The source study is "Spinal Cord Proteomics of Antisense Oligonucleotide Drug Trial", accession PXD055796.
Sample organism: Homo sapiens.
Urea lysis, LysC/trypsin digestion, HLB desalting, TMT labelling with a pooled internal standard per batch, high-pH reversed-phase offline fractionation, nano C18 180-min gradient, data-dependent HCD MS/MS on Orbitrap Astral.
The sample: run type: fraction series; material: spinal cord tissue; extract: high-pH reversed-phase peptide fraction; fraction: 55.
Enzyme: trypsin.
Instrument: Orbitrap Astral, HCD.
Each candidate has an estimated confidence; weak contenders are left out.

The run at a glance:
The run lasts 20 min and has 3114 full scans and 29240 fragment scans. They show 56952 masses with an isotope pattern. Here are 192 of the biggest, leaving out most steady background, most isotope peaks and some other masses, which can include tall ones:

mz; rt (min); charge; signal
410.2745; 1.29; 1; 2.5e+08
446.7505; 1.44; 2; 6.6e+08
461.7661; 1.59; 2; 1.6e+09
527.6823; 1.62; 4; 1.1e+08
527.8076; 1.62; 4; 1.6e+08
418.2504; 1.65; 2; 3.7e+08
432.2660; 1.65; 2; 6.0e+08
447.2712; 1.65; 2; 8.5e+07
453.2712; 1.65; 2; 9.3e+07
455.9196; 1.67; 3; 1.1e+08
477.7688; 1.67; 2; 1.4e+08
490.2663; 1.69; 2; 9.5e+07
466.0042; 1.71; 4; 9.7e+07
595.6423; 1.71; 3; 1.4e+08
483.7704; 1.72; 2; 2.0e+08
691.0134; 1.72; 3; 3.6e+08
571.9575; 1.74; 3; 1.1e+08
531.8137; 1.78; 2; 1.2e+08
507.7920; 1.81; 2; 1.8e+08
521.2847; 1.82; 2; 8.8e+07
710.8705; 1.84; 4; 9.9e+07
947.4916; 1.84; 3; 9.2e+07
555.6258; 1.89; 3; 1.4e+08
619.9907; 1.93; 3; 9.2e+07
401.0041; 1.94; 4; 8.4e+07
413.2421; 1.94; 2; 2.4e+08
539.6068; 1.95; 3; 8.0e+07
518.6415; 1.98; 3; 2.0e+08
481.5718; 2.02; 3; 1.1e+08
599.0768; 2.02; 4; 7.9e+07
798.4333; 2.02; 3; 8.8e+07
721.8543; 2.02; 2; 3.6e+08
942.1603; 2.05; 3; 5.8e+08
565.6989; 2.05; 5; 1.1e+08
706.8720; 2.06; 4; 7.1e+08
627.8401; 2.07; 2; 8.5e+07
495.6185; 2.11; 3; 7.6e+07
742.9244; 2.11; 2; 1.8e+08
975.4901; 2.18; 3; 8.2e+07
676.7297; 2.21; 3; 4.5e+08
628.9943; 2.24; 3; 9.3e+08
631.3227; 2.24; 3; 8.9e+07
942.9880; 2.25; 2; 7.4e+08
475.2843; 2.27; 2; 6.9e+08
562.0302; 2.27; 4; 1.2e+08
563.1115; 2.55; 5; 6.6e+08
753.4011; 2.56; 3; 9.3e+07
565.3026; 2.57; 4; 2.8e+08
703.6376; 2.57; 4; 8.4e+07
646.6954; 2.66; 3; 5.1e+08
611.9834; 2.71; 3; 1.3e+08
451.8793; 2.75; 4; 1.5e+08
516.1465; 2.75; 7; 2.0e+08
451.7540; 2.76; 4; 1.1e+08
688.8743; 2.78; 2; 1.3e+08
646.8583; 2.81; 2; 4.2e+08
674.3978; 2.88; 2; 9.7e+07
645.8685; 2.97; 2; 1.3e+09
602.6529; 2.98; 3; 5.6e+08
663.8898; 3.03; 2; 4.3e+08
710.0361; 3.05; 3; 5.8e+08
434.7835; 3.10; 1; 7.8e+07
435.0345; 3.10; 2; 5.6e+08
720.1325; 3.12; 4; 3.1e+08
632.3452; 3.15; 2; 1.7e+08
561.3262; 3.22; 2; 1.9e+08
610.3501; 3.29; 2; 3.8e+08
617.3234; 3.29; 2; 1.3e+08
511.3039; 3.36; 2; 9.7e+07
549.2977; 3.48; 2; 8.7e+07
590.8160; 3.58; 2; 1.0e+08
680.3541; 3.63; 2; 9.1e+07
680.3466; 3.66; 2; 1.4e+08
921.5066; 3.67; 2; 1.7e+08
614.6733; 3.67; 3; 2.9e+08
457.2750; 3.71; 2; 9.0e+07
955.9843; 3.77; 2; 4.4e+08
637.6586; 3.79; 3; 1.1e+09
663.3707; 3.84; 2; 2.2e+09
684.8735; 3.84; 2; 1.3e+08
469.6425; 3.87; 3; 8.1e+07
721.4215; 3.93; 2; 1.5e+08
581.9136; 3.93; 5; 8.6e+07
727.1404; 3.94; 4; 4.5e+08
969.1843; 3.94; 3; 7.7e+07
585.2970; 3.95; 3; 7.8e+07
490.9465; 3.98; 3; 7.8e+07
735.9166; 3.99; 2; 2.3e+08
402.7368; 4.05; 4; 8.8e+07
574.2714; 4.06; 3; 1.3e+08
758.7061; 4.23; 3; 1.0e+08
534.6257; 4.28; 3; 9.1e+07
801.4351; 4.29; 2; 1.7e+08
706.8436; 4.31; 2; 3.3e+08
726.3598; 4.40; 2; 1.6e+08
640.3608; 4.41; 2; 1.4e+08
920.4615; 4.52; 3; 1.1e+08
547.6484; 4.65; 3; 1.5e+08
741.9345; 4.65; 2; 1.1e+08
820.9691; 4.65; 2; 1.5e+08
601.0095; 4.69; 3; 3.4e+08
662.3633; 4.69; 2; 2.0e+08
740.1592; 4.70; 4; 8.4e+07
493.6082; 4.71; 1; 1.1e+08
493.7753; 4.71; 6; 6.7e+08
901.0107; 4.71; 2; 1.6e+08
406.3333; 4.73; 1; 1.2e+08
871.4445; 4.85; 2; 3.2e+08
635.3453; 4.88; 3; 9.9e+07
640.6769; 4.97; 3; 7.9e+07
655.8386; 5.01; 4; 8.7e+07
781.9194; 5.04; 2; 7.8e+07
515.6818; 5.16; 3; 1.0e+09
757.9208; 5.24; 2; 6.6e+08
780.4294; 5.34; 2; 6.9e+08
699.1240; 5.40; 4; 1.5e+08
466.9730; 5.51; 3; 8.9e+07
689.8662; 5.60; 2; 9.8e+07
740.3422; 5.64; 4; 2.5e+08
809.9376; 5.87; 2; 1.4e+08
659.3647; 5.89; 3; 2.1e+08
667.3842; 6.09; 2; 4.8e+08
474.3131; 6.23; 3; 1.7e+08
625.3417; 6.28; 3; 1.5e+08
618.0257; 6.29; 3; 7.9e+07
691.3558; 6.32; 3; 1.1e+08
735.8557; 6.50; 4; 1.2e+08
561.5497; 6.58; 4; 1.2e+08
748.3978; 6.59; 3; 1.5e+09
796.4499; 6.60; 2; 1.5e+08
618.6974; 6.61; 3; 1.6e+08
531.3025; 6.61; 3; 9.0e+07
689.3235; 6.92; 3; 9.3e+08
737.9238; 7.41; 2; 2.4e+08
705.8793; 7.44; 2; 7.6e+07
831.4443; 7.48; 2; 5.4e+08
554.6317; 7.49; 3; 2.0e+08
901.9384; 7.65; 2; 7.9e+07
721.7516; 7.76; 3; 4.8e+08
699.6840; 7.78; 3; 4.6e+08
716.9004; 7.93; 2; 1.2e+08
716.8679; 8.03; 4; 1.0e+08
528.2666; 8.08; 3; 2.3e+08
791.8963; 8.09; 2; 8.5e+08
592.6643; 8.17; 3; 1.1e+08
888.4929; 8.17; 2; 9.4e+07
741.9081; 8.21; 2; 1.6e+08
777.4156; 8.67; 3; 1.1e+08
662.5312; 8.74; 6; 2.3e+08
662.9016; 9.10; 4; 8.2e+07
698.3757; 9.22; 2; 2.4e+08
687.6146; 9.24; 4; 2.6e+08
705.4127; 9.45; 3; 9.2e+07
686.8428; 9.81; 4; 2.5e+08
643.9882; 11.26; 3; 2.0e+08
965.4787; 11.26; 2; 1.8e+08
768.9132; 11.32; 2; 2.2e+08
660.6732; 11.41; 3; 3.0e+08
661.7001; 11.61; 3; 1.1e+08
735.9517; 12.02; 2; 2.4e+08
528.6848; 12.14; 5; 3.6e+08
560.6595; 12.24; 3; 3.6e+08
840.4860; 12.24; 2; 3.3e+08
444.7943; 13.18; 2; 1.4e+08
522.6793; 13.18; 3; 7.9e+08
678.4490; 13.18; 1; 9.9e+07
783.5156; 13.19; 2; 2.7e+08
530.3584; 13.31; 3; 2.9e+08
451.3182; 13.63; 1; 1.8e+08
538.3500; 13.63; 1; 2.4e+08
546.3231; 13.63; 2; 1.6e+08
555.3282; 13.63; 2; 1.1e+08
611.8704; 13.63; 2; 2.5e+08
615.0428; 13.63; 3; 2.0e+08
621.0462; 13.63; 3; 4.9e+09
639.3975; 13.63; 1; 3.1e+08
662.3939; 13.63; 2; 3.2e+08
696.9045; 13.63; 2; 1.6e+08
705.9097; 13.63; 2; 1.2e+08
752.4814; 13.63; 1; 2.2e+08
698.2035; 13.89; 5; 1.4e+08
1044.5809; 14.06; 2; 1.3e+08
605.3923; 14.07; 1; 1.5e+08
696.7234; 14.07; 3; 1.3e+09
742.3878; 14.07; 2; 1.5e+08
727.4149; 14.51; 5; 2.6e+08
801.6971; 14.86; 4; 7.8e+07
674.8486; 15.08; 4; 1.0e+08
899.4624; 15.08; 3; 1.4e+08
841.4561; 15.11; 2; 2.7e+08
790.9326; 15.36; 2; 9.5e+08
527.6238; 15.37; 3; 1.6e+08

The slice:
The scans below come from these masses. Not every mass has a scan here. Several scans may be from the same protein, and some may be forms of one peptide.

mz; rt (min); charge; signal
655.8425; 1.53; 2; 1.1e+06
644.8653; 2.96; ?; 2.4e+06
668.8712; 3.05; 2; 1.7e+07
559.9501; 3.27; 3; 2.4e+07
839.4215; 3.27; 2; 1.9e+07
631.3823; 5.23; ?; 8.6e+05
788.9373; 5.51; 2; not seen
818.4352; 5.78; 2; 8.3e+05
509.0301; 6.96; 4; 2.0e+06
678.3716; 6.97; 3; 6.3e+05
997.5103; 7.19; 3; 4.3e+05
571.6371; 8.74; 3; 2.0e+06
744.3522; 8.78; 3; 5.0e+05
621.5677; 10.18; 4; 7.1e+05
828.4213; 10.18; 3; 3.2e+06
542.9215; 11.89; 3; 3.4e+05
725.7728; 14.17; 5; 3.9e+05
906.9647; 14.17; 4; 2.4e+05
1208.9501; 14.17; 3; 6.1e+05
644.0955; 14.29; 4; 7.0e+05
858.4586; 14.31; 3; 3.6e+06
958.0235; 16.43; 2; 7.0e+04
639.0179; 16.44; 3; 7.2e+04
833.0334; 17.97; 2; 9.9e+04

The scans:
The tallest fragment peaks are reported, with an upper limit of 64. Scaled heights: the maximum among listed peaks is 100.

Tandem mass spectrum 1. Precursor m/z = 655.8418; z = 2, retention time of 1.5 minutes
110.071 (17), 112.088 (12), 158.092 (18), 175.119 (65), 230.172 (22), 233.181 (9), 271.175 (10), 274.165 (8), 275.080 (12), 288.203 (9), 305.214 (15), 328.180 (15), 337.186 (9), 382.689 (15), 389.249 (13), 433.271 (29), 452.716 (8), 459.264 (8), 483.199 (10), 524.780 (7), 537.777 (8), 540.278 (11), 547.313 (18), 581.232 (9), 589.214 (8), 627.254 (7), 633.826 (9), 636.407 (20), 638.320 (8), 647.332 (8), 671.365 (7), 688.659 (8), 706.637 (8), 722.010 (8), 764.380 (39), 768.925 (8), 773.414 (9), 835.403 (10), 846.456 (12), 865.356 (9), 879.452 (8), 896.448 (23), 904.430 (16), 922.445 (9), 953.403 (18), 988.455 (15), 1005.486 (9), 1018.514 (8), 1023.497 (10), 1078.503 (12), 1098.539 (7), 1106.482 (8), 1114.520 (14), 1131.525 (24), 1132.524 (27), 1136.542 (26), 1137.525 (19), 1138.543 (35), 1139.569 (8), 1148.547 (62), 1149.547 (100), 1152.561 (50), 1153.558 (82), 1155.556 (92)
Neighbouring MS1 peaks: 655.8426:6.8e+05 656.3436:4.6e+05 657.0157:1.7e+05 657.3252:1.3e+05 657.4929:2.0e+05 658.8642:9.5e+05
Hits:
* (+304.21)-QNC(+57.02)GASTIR 99%
Labelled peaks:
175.119: y(1)
288.203: y(2)
389.249: y(3)
274.165: y(5)^2
382.689: y(7)^2
433.271: b(1)
547.313: b(2)
764.380: b(4)
835.403: b(5)
922.445: b(6)
1023.497: b(7)
158.092: y(1)-17
271.175: y(2)-17
459.264: y(4)-17
904.430: b(6)-18
1005.486: b(7)-18
647.332: precursor-17^2
112.088: immonium R-17
305.214: whole tag

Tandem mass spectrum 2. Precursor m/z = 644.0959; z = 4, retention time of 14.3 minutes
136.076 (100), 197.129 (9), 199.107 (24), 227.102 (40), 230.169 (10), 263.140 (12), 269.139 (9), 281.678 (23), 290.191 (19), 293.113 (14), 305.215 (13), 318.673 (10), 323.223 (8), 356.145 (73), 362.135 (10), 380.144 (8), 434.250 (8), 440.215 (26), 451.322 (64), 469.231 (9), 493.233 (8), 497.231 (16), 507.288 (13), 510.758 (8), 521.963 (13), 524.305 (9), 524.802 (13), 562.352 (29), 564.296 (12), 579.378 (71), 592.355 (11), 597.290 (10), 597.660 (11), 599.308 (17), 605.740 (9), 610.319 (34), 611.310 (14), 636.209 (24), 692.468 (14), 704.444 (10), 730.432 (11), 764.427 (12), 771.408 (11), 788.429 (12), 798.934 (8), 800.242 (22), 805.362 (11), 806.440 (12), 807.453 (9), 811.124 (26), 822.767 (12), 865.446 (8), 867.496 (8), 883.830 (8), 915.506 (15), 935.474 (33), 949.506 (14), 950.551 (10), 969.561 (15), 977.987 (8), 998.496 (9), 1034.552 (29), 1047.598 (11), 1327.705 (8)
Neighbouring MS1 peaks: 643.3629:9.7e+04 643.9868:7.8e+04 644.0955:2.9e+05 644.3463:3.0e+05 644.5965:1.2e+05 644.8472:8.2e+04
Hits:
* LGPGGLDPVEVYESLPEELQK(+304.21) 90%
Labelled peaks:
451.322: y(1)
579.378: y(2)
290.191: y(2)^2
692.468: y(3)
950.551: y(5)
1047.598: y(6)
524.305: y(6)^2
610.319: b(7)
806.440: b(9)
935.474: b(10)
1034.552: b(11)
562.352: y(2)-17
281.678: y(2)-17^2
788.429: b(9)-18
197.129: int(PV)
199.107: int(PE-28)
227.102: int(PE)
263.140: int(VY)
293.113: int(YE)
356.145: int(PEE)
362.135: int(YES-18)
380.144: int(YES)
440.215: int(PGGLD)
469.231: int(LPEE)
597.290: int(PEELQ)
136.076: immonium Y
305.215: whole tag

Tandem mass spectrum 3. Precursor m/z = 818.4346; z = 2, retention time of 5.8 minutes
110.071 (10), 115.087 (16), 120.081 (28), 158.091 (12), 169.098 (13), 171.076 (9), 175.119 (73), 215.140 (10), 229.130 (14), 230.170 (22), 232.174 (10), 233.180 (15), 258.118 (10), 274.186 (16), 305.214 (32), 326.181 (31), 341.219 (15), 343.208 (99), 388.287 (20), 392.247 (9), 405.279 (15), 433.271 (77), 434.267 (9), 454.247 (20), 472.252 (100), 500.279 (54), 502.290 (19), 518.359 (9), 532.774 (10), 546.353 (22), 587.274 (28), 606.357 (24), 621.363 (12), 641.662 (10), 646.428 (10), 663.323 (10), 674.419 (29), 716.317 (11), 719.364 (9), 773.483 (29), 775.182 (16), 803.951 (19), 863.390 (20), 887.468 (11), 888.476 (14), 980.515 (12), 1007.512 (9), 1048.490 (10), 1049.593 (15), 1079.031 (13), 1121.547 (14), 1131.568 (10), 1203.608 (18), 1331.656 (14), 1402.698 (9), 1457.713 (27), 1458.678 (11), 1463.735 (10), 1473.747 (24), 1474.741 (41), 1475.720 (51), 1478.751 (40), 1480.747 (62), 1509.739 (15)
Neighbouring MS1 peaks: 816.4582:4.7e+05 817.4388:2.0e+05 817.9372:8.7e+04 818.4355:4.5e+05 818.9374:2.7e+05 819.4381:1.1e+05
Hits:
* (+304.21)-QIQVFEDEPAR 99%
Labelled peaks:
175.119: y(1)
343.208: y(3)
472.252: y(4)
587.274: y(5)
716.317: y(6)
863.390: y(7)
1203.608: y(10)
433.271: b(1)
546.353: b(2)
674.419: b(3)
773.483: b(4)
1049.593: b(6)
158.091: y(1)-17
229.130: y(2)-17
326.181: y(3)-17
454.247: y(4)-18
405.279: a(1)
518.359: a(2)
646.428: a(3)
169.098: int(PA)
341.219: int(IQV)
120.081: immonium F
305.214: whole tag

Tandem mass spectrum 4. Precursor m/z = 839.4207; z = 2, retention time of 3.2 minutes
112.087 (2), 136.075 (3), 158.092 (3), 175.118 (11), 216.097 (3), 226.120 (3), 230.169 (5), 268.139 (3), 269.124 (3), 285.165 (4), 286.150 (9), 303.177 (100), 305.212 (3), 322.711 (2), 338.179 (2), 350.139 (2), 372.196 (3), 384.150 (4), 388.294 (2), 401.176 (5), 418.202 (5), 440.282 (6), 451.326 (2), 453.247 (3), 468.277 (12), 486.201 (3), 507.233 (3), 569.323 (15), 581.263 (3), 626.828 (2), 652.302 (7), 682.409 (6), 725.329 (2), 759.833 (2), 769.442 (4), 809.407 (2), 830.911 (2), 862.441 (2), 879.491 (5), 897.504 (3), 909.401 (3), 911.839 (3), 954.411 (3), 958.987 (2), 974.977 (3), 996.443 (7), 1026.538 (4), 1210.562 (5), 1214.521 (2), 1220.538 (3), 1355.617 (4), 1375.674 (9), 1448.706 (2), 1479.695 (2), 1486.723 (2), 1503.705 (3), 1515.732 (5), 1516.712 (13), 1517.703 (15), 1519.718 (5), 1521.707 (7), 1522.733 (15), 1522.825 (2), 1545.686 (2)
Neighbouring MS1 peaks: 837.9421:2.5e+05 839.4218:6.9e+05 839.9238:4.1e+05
Hits:
* (+304.21)-YTISQEAYDQR 99%
Labelled peaks:
175.118: y(1)
303.177: y(2)
418.202: y(3)
581.263: y(4)
652.302: y(5)
909.401: y(7)
996.443: y(8)
1210.562: y(10)
468.277: b(1)
569.323: b(2)
682.409: b(3)
769.442: b(4)
897.504: b(5)
1026.538: b(6)
1375.674: b(9)
1503.705: b(10)
158.092: y(1)-17
285.165: y(2)-18
286.150: y(2)-17
401.176: y(3)-17
879.491: b(5)-18
440.282: a(1)
830.911: precursor-17^2
216.097: int(SQ)
112.087: immonium R-17
136.075: immonium Y
305.212: whole tag

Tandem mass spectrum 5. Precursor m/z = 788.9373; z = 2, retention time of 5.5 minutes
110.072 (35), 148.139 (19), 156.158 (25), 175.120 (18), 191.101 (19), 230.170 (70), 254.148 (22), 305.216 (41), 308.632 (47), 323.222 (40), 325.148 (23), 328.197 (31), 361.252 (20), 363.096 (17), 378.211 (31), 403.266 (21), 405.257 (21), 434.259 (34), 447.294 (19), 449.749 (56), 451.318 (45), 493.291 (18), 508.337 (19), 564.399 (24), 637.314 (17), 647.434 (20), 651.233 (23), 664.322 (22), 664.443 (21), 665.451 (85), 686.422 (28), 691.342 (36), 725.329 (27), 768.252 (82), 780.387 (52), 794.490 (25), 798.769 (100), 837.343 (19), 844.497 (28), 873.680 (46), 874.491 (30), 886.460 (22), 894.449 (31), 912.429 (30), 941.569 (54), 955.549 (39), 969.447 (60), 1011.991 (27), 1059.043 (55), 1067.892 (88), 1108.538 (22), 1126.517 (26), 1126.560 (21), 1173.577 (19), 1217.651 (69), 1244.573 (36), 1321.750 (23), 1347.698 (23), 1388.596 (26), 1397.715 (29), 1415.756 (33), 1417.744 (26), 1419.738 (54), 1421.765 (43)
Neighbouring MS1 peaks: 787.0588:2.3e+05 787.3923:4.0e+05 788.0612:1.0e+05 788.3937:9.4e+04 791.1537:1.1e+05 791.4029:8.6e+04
Hits:
* (+304.21)-ESDFETIK(+304.21) 99%
Labelled peaks:
451.318: y(1)
564.399: y(2)
665.451: y(3)
794.490: y(4)
941.569: y(5)
434.259: b(1)
912.429: b(5)
1126.560: b(7)
647.434: y(3)-18
1108.538: b(7)-18
493.291: a(2)
305.216: whole tag

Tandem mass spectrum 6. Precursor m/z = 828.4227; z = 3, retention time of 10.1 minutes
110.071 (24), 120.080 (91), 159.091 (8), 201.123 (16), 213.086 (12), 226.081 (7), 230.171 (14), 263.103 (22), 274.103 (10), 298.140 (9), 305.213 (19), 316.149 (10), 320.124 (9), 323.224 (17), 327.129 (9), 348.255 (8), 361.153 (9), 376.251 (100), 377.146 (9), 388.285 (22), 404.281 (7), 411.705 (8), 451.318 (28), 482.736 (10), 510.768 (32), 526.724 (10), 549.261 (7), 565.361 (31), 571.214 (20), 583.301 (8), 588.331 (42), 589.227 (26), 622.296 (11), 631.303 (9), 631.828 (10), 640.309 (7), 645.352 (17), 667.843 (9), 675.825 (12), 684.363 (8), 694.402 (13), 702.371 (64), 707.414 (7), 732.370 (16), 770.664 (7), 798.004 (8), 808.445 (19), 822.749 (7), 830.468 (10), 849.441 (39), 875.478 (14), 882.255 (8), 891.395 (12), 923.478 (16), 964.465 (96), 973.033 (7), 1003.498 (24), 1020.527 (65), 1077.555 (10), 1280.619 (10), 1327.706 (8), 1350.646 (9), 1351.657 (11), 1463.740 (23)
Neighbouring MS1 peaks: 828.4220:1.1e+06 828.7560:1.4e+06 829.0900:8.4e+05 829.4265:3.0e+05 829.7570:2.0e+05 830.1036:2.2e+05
Hits:
* (+304.21)-APDGGFDLSDALPDNENK(+304.21) 99%
Labelled peaks:
451.318: y(1)
565.361: y(2)
694.402: y(3)
808.445: y(4)
923.478: y(5)
1020.527: y(6)
510.768: y(6)^2
376.251: b(1)
588.331: b(3)
645.352: b(4)
702.371: b(5)
849.441: b(6)
964.465: b(7)
1077.555: b(8)
1350.646: b(11)
1463.740: b(12)
1003.498: y(6)-17
684.363: b(5)-18
348.255: a(1)
822.749: precursor-17^3
201.123: int(LS)
213.086: int(PD)
263.103: int(FD)
274.103: int(SDA)
298.140: int(DLS-18)
316.149: int(DLS)
320.124: int(GFD)
327.129: int(PDN)
377.146: int(DGGF)
589.227: int(PDGGFD)
120.080: immonium F
305.213: whole tag
1351.657: b(11) iso1

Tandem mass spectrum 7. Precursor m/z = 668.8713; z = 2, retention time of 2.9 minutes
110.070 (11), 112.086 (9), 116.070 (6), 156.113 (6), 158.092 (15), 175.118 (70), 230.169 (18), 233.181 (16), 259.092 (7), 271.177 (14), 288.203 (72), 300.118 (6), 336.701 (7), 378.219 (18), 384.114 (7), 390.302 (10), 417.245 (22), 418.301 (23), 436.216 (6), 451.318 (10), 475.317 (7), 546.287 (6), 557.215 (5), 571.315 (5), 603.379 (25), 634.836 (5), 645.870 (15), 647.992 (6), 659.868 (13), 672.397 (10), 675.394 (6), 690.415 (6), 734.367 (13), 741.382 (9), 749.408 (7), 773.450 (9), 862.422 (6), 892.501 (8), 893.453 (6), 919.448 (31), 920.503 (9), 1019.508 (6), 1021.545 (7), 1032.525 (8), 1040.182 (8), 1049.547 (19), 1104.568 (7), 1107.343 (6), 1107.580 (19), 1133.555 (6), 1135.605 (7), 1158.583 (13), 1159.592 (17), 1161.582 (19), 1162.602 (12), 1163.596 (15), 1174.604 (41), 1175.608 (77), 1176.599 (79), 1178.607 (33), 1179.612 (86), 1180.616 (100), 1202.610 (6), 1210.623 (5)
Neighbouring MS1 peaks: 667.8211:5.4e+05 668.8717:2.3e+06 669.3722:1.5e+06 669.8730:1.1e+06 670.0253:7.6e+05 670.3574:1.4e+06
Hits:
* (+304.21)-LGQSTEELR 99%
Labelled peaks:
175.118: y(1)
288.203: y(2)
417.245: y(3)
546.287: y(4)
734.367: y(6)
862.422: y(7)
919.448: y(8)
418.301: b(1)
475.317: b(2)
603.379: b(3)
690.415: b(4)
920.503: b(6)
1049.547: b(7)
158.092: y(1)-17
271.177: y(2)-17
672.397: b(4)-18
773.450: b(5)-18
1032.525: b(7)-17
390.302: a(1)
892.501: a(6)
1021.545: a(7)
659.868: precursor-18^2
112.086: immonium R-17

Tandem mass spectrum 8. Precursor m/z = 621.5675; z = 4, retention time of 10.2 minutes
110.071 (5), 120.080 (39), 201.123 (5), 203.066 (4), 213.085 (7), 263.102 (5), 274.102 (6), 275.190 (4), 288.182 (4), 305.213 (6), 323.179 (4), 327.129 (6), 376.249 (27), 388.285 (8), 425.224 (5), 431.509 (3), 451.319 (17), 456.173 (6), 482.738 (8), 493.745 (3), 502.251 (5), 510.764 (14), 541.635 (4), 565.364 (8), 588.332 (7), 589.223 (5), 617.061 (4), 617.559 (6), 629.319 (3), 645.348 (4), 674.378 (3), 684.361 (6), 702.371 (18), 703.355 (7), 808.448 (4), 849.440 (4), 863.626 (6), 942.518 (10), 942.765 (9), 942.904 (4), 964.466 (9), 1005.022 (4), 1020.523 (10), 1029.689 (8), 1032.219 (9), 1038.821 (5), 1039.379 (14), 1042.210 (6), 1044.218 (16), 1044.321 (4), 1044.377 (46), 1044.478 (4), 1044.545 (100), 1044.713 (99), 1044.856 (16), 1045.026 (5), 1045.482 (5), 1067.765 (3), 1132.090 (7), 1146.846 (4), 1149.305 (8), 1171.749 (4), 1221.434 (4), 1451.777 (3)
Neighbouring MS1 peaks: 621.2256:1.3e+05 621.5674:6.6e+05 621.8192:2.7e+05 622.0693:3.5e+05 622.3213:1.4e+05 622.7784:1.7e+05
Same neutral mass as scan 6, in a different charge state and at about the same time. Shared peaks include scan 6's b(5), b(6), b(7), y(1), y(2), y(4), y(6) and y(6)^2.
Hits:
* (+304.21)-APDGGFDLSDALPDNENK(+304.21) 99%
Labelled peaks:
451.319: y(1)
565.364: y(2)
808.448: y(4)
1020.523: y(6)
510.764: y(6)^2
376.249: b(1)
588.332: b(3)
645.348: b(4)
702.371: b(5)
849.440: b(6)
964.466: b(7)
502.251: y(6)-17^2
684.361: b(5)-18
674.378: a(5)
617.061: precursor-18^4
274.102: int(SDA)
327.129: int(PDN)
456.173: int(PDNE)
589.223: int(PDGGFD)
120.080: immonium F
305.213: whole tag

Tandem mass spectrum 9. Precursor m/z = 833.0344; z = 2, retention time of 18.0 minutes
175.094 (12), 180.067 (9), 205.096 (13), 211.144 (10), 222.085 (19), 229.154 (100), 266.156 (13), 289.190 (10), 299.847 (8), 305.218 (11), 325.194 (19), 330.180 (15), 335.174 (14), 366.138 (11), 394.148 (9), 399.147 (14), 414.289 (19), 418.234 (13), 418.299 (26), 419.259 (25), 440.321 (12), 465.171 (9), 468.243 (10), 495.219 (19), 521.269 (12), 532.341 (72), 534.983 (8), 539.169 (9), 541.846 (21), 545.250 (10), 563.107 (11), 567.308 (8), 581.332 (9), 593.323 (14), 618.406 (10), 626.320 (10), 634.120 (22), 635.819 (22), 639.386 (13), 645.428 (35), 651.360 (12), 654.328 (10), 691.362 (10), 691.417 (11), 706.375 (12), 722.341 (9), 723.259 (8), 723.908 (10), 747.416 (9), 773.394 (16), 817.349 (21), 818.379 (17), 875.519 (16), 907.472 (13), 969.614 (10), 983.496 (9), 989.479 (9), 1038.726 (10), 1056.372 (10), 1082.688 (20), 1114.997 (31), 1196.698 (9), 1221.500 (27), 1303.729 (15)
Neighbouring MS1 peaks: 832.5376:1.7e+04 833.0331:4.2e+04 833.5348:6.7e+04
Hits:
* (+304.21)-LNLPINIIGLAPL 99%
Labelled peaks:
229.154: y(2)
418.299: b(1)
532.341: b(2)
645.428: b(3)
969.614: b(6)
1082.688: b(7)
211.144: y(2)-18

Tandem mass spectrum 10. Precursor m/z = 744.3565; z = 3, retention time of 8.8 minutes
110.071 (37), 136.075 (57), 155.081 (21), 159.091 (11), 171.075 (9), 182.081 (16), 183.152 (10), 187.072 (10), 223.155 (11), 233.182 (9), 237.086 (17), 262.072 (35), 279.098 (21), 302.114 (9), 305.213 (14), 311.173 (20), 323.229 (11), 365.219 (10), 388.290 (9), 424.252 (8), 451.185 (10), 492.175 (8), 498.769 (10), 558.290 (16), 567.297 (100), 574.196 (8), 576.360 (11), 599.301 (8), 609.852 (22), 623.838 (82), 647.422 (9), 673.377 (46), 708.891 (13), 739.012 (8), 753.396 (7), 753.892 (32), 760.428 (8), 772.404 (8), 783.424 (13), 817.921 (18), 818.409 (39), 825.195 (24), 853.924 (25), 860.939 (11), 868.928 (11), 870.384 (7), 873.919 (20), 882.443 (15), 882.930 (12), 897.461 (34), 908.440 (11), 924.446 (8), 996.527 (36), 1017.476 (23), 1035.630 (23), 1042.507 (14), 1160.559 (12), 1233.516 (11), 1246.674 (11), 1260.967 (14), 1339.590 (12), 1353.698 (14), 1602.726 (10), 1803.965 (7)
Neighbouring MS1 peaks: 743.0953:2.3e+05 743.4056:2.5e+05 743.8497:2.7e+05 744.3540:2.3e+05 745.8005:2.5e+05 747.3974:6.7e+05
Hits:
* (+304.21)-YLSDNVHLVC(+57.02)EETANY 99%
Labelled peaks:
182.081: y(1)
783.424: b(4)
897.461: b(5)
996.527: b(6)
567.297: b(7)^2
1246.674: b(8)
623.838: b(8)^2
673.377: b(9)^2
753.396: b(10)^2
817.921: b(11)^2
882.443: b(12)^2
279.098: y(2)-17
451.185: y(4)-17
558.290: b(7)-18^2
873.919: b(12)-17^2
924.446: b(13)-17^2
110.071: immonium H
136.075: immonium Y
305.213: whole tag

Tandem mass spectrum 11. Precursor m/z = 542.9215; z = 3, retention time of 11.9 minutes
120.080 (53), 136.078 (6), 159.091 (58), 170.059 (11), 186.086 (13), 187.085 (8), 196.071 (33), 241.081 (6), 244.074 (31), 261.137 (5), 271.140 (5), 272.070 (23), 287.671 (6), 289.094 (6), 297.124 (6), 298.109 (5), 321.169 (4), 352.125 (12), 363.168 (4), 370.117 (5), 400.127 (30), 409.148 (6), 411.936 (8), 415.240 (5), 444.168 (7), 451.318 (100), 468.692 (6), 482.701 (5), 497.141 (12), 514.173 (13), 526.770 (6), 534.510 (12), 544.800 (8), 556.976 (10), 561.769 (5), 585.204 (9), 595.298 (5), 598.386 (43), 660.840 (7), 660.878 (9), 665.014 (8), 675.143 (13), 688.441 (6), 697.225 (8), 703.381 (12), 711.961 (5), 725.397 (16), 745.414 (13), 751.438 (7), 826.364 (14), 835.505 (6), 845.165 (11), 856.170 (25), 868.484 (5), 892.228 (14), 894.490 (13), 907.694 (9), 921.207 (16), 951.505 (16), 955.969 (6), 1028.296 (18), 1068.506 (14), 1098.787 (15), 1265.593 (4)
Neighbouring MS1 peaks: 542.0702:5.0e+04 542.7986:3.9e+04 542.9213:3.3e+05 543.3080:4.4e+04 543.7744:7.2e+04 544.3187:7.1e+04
Hits: no confident match

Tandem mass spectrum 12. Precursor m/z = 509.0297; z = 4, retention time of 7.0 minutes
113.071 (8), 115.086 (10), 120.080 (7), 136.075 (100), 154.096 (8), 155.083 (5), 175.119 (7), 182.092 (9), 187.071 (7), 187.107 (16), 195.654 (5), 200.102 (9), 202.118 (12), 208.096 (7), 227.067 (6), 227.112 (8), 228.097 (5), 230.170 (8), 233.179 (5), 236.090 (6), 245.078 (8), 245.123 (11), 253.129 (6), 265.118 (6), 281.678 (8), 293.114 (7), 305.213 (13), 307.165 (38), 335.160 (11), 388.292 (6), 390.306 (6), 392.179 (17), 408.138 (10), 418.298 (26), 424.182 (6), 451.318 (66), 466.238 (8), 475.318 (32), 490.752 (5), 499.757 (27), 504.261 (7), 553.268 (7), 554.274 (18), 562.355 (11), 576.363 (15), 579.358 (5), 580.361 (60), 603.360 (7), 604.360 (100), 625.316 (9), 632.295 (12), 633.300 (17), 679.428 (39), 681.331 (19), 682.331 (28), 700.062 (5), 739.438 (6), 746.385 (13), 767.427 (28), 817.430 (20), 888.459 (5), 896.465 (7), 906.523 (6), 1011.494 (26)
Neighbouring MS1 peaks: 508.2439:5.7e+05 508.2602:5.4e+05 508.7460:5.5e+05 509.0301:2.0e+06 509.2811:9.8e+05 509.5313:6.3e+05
Hits:
* (+304.21)-LGEYEDVSRVEK(+304.21) picked at isotope +1 90%
Labelled peaks:
451.318: y(1)
580.361: y(2)
679.428: y(3)
418.298: b(1)
475.318: b(2)
604.360: b(3)
767.427: b(4)
896.465: b(5)
1011.494: b(6)
562.355: y(2)-18
281.678: y(2)-18^2
390.306: a(1)
576.363: a(3)
187.071: int(GE)
187.107: int(VS)
227.067: int(ED-18)
245.078: int(ED)
265.118: int(EY-28)
293.114: int(EY)
408.138: int(YED)
136.075: immonium Y
305.213: whole tag

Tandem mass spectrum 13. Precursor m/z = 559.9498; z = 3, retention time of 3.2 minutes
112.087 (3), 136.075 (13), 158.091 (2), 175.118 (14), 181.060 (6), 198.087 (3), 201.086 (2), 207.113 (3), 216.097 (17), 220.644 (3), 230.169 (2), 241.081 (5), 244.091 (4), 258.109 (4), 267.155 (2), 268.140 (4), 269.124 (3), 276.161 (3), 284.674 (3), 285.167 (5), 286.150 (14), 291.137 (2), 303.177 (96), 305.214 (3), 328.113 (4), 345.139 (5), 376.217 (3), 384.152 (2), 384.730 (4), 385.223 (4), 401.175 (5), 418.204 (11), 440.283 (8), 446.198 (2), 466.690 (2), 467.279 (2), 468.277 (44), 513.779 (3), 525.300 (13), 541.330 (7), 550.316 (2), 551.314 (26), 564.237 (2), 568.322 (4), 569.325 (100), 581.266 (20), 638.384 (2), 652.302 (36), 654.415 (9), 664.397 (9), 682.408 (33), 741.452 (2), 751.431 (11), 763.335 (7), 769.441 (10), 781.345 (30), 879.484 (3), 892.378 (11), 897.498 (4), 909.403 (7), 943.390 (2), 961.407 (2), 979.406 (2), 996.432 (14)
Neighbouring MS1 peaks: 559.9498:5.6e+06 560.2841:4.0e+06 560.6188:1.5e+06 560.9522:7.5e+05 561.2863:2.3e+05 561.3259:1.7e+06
Same neutral mass as scan 4, in a different charge state and at about the same time. The peaks in common include that scan's b(5), y(1), y(2), y(3), y(4), y(5), y(7) and y(8).
Hits:
* (+304.21)-YTISQEAYDQR 99%
Labelled peaks:
175.118: y(1)
303.177: y(2)
418.204: y(3)
581.266: y(4)
291.137: y(4)^2
652.302: y(5)
781.345: y(6)
909.403: y(7)
996.432: y(8)
468.277: b(1)
569.325: b(2)
682.408: b(3)
769.441: b(4)
897.498: b(5)
158.091: y(1)-17
285.167: y(2)-18
286.150: y(2)-17
401.175: y(3)-17
564.237: y(4)-17
763.335: y(6)-18
892.378: y(7)-17
446.198: y(7)-18^2
979.406: y(8)-17
551.314: b(2)-18
664.397: b(3)-18
751.431: b(4)-18
879.484: b(5)-18
440.283: a(1)
541.330: a(2)
654.415: a(3)
198.087: int(SQ-18)
201.086: int(EA)
216.097: int(SQ)
244.091: int(DQ)
258.109: int(QE)
345.139: int(SQE)
112.087: immonium R-17
136.075: immonium Y
305.214: whole tag

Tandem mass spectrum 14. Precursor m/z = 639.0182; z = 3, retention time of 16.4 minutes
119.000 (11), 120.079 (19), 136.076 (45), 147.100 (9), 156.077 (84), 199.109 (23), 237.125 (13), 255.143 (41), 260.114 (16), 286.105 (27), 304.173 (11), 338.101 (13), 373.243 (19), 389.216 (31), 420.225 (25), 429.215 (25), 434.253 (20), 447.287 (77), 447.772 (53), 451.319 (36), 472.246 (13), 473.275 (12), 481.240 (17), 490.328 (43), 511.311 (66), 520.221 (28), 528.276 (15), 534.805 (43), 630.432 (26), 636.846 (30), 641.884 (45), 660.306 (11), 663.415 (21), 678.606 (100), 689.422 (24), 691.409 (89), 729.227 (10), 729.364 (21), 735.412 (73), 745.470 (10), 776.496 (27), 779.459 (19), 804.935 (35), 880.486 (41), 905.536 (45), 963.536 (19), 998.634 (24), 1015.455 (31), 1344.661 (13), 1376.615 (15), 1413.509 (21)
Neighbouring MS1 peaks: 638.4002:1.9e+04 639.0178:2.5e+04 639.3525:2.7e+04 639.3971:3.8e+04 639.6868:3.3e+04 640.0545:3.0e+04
Hits:
* (+304.21)-AAPFLTYFGLFQVH 90%
Labelled peaks:
156.077: y(1)
255.143: y(2)
447.287: b(2)
691.409: b(4)
905.536: b(6)
663.415: a(4)
389.216: int(LFQ)
481.240: int(YFGL)
120.079: immonium F
136.076: immonium Y

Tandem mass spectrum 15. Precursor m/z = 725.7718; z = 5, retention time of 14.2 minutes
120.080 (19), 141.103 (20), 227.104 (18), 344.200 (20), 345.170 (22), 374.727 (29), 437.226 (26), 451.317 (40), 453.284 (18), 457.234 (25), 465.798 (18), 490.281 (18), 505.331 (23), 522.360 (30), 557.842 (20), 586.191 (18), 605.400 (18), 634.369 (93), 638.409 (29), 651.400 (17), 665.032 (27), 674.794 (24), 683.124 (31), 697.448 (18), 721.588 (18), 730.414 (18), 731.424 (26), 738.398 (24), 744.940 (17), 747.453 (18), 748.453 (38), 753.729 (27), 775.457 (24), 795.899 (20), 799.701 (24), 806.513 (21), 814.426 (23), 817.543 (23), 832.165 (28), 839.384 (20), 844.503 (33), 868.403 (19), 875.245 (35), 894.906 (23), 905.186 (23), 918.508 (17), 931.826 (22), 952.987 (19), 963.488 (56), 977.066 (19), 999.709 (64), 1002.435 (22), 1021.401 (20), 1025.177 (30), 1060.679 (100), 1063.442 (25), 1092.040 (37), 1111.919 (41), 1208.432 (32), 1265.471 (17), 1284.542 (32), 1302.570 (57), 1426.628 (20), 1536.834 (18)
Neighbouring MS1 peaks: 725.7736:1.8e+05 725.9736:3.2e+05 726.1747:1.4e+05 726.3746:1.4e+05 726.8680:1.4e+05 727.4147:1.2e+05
Hits:
* (+304.21)-SLEPLPSSGPDFGGLGEEAEFVEVEPEAK(+304.21) 90%
Labelled peaks:
451.317: y(1)
522.360: y(2)
651.400: y(3)
748.453: y(4)
374.727: y(4)^2
505.331: b(2)
634.369: b(3)
731.424: b(4)
844.503: b(5)
120.080: immonium F

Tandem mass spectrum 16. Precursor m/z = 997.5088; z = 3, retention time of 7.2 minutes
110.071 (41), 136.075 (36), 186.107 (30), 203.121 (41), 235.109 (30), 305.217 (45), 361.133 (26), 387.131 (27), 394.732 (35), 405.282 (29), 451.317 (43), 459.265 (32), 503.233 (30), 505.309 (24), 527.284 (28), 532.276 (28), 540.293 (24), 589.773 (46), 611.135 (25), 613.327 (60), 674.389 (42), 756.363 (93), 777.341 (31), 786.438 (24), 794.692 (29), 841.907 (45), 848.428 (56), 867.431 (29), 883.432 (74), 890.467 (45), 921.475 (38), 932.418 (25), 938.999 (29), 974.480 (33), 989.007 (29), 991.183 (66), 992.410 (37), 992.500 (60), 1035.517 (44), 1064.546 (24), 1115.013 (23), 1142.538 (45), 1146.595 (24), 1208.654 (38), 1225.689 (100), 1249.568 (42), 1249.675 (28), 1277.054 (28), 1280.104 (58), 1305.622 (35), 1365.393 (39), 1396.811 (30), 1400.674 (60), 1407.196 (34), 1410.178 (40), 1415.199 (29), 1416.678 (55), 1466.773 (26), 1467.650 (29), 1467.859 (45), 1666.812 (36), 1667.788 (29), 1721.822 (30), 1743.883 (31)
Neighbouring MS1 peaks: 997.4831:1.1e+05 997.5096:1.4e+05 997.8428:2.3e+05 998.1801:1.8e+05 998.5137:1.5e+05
Hits:
* (+304.21)-EK(+304.21)EDDVPQFTSAGENFDK(+304.21) and a sodium ion in place of a proton (+21.982 Da), position not fixed by the fragments 40%
Labelled peaks:
451.317: y(1)
883.432: y(13)^2
613.327: b(5)^2
890.467: b(10)-18^2

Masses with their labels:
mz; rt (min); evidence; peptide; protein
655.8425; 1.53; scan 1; (+304.21)-QNC(+57.02)GASTIR; CCT3
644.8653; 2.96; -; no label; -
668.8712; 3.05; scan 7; (+304.21)-LGQSTEELR; APOE
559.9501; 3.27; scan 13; (+304.21)-YTISQEAYDQR; TBCB
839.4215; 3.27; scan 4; (+304.21)-YTISQEAYDQR; TBCB
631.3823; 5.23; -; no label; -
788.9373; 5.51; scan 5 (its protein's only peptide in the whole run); (+304.21)-ESDFETIK(+304.21); MAST3 (or a close relative) (rests on one peptide)
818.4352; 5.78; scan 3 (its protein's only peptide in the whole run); (+304.21)-QIQVFEDEPAR; IL1RAP (rests on one peptide)
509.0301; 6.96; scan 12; (+304.21)-LGEYEDVSRVEK(+304.21) picked at isotope +1; TBCB
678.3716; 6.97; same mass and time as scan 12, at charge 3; (+304.21)-LGEYEDVSRVEK(+304.21) picked at isotope +1; TBCB
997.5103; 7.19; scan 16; (+304.21)-EK(+304.21)EDDVPQFTSAGENFDK(+304.21) and a sodium ion in place of a proton (+21.982 Da), position not fixed by the fragments (only a guess); LAP3, if the peptide is right
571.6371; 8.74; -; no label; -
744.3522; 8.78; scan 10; (+304.21)-YLSDNVHLVC(+57.02)EETANY; CDC37
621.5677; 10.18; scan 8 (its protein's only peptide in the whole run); (+304.21)-APDGGFDLSDALPDNENK(+304.21); CD99 (rests on one peptide)
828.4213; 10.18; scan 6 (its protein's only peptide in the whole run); (+304.21)-APDGGFDLSDALPDNENK(+304.21); CD99 (rests on one peptide)
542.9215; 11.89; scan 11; no label; -
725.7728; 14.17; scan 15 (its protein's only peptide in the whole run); (+304.21)-SLEPLPSSGPDFGGLGEEAEFVEVEPEAK(+304.21); SAMM50 (rests on one peptide)
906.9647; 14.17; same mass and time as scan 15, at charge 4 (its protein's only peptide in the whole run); (+304.21)-SLEPLPSSGPDFGGLGEEAEFVEVEPEAK(+304.21); SAMM50 (rests on one peptide)
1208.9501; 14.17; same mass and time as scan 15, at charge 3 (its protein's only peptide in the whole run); (+304.21)-SLEPLPSSGPDFGGLGEEAEFVEVEPEAK(+304.21); SAMM50 (rests on one peptide)
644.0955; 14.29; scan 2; LGPGGLDPVEVYESLPEELQK(+304.21); CDC37
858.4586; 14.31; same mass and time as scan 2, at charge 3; LGPGGLDPVEVYESLPEELQK(+304.21); CDC37
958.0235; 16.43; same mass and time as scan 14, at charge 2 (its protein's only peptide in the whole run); (+304.21)-AAPFLTYFGLFQVH; TNFSF12 (rests on one peptide)
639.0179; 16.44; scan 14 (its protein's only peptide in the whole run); (+304.21)-AAPFLTYFGLFQVH; TNFSF12 (rests on one peptide)
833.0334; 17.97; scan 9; (+304.21)-LNLPINIIGLAPL; LAP3

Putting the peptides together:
- Scans 2 and 10: 2 peptides of Hsp90 co-chaperone Cdc37 (CDC37, Q16543). These scans cover residues 174-189 and 287-307 of its 378 residues.
- Scans 4, 12 and 13: 2 peptides of Tubulin-folding cofactor B (TBCB, Q99426). These scans cover residues 95-117 of its 244 residues.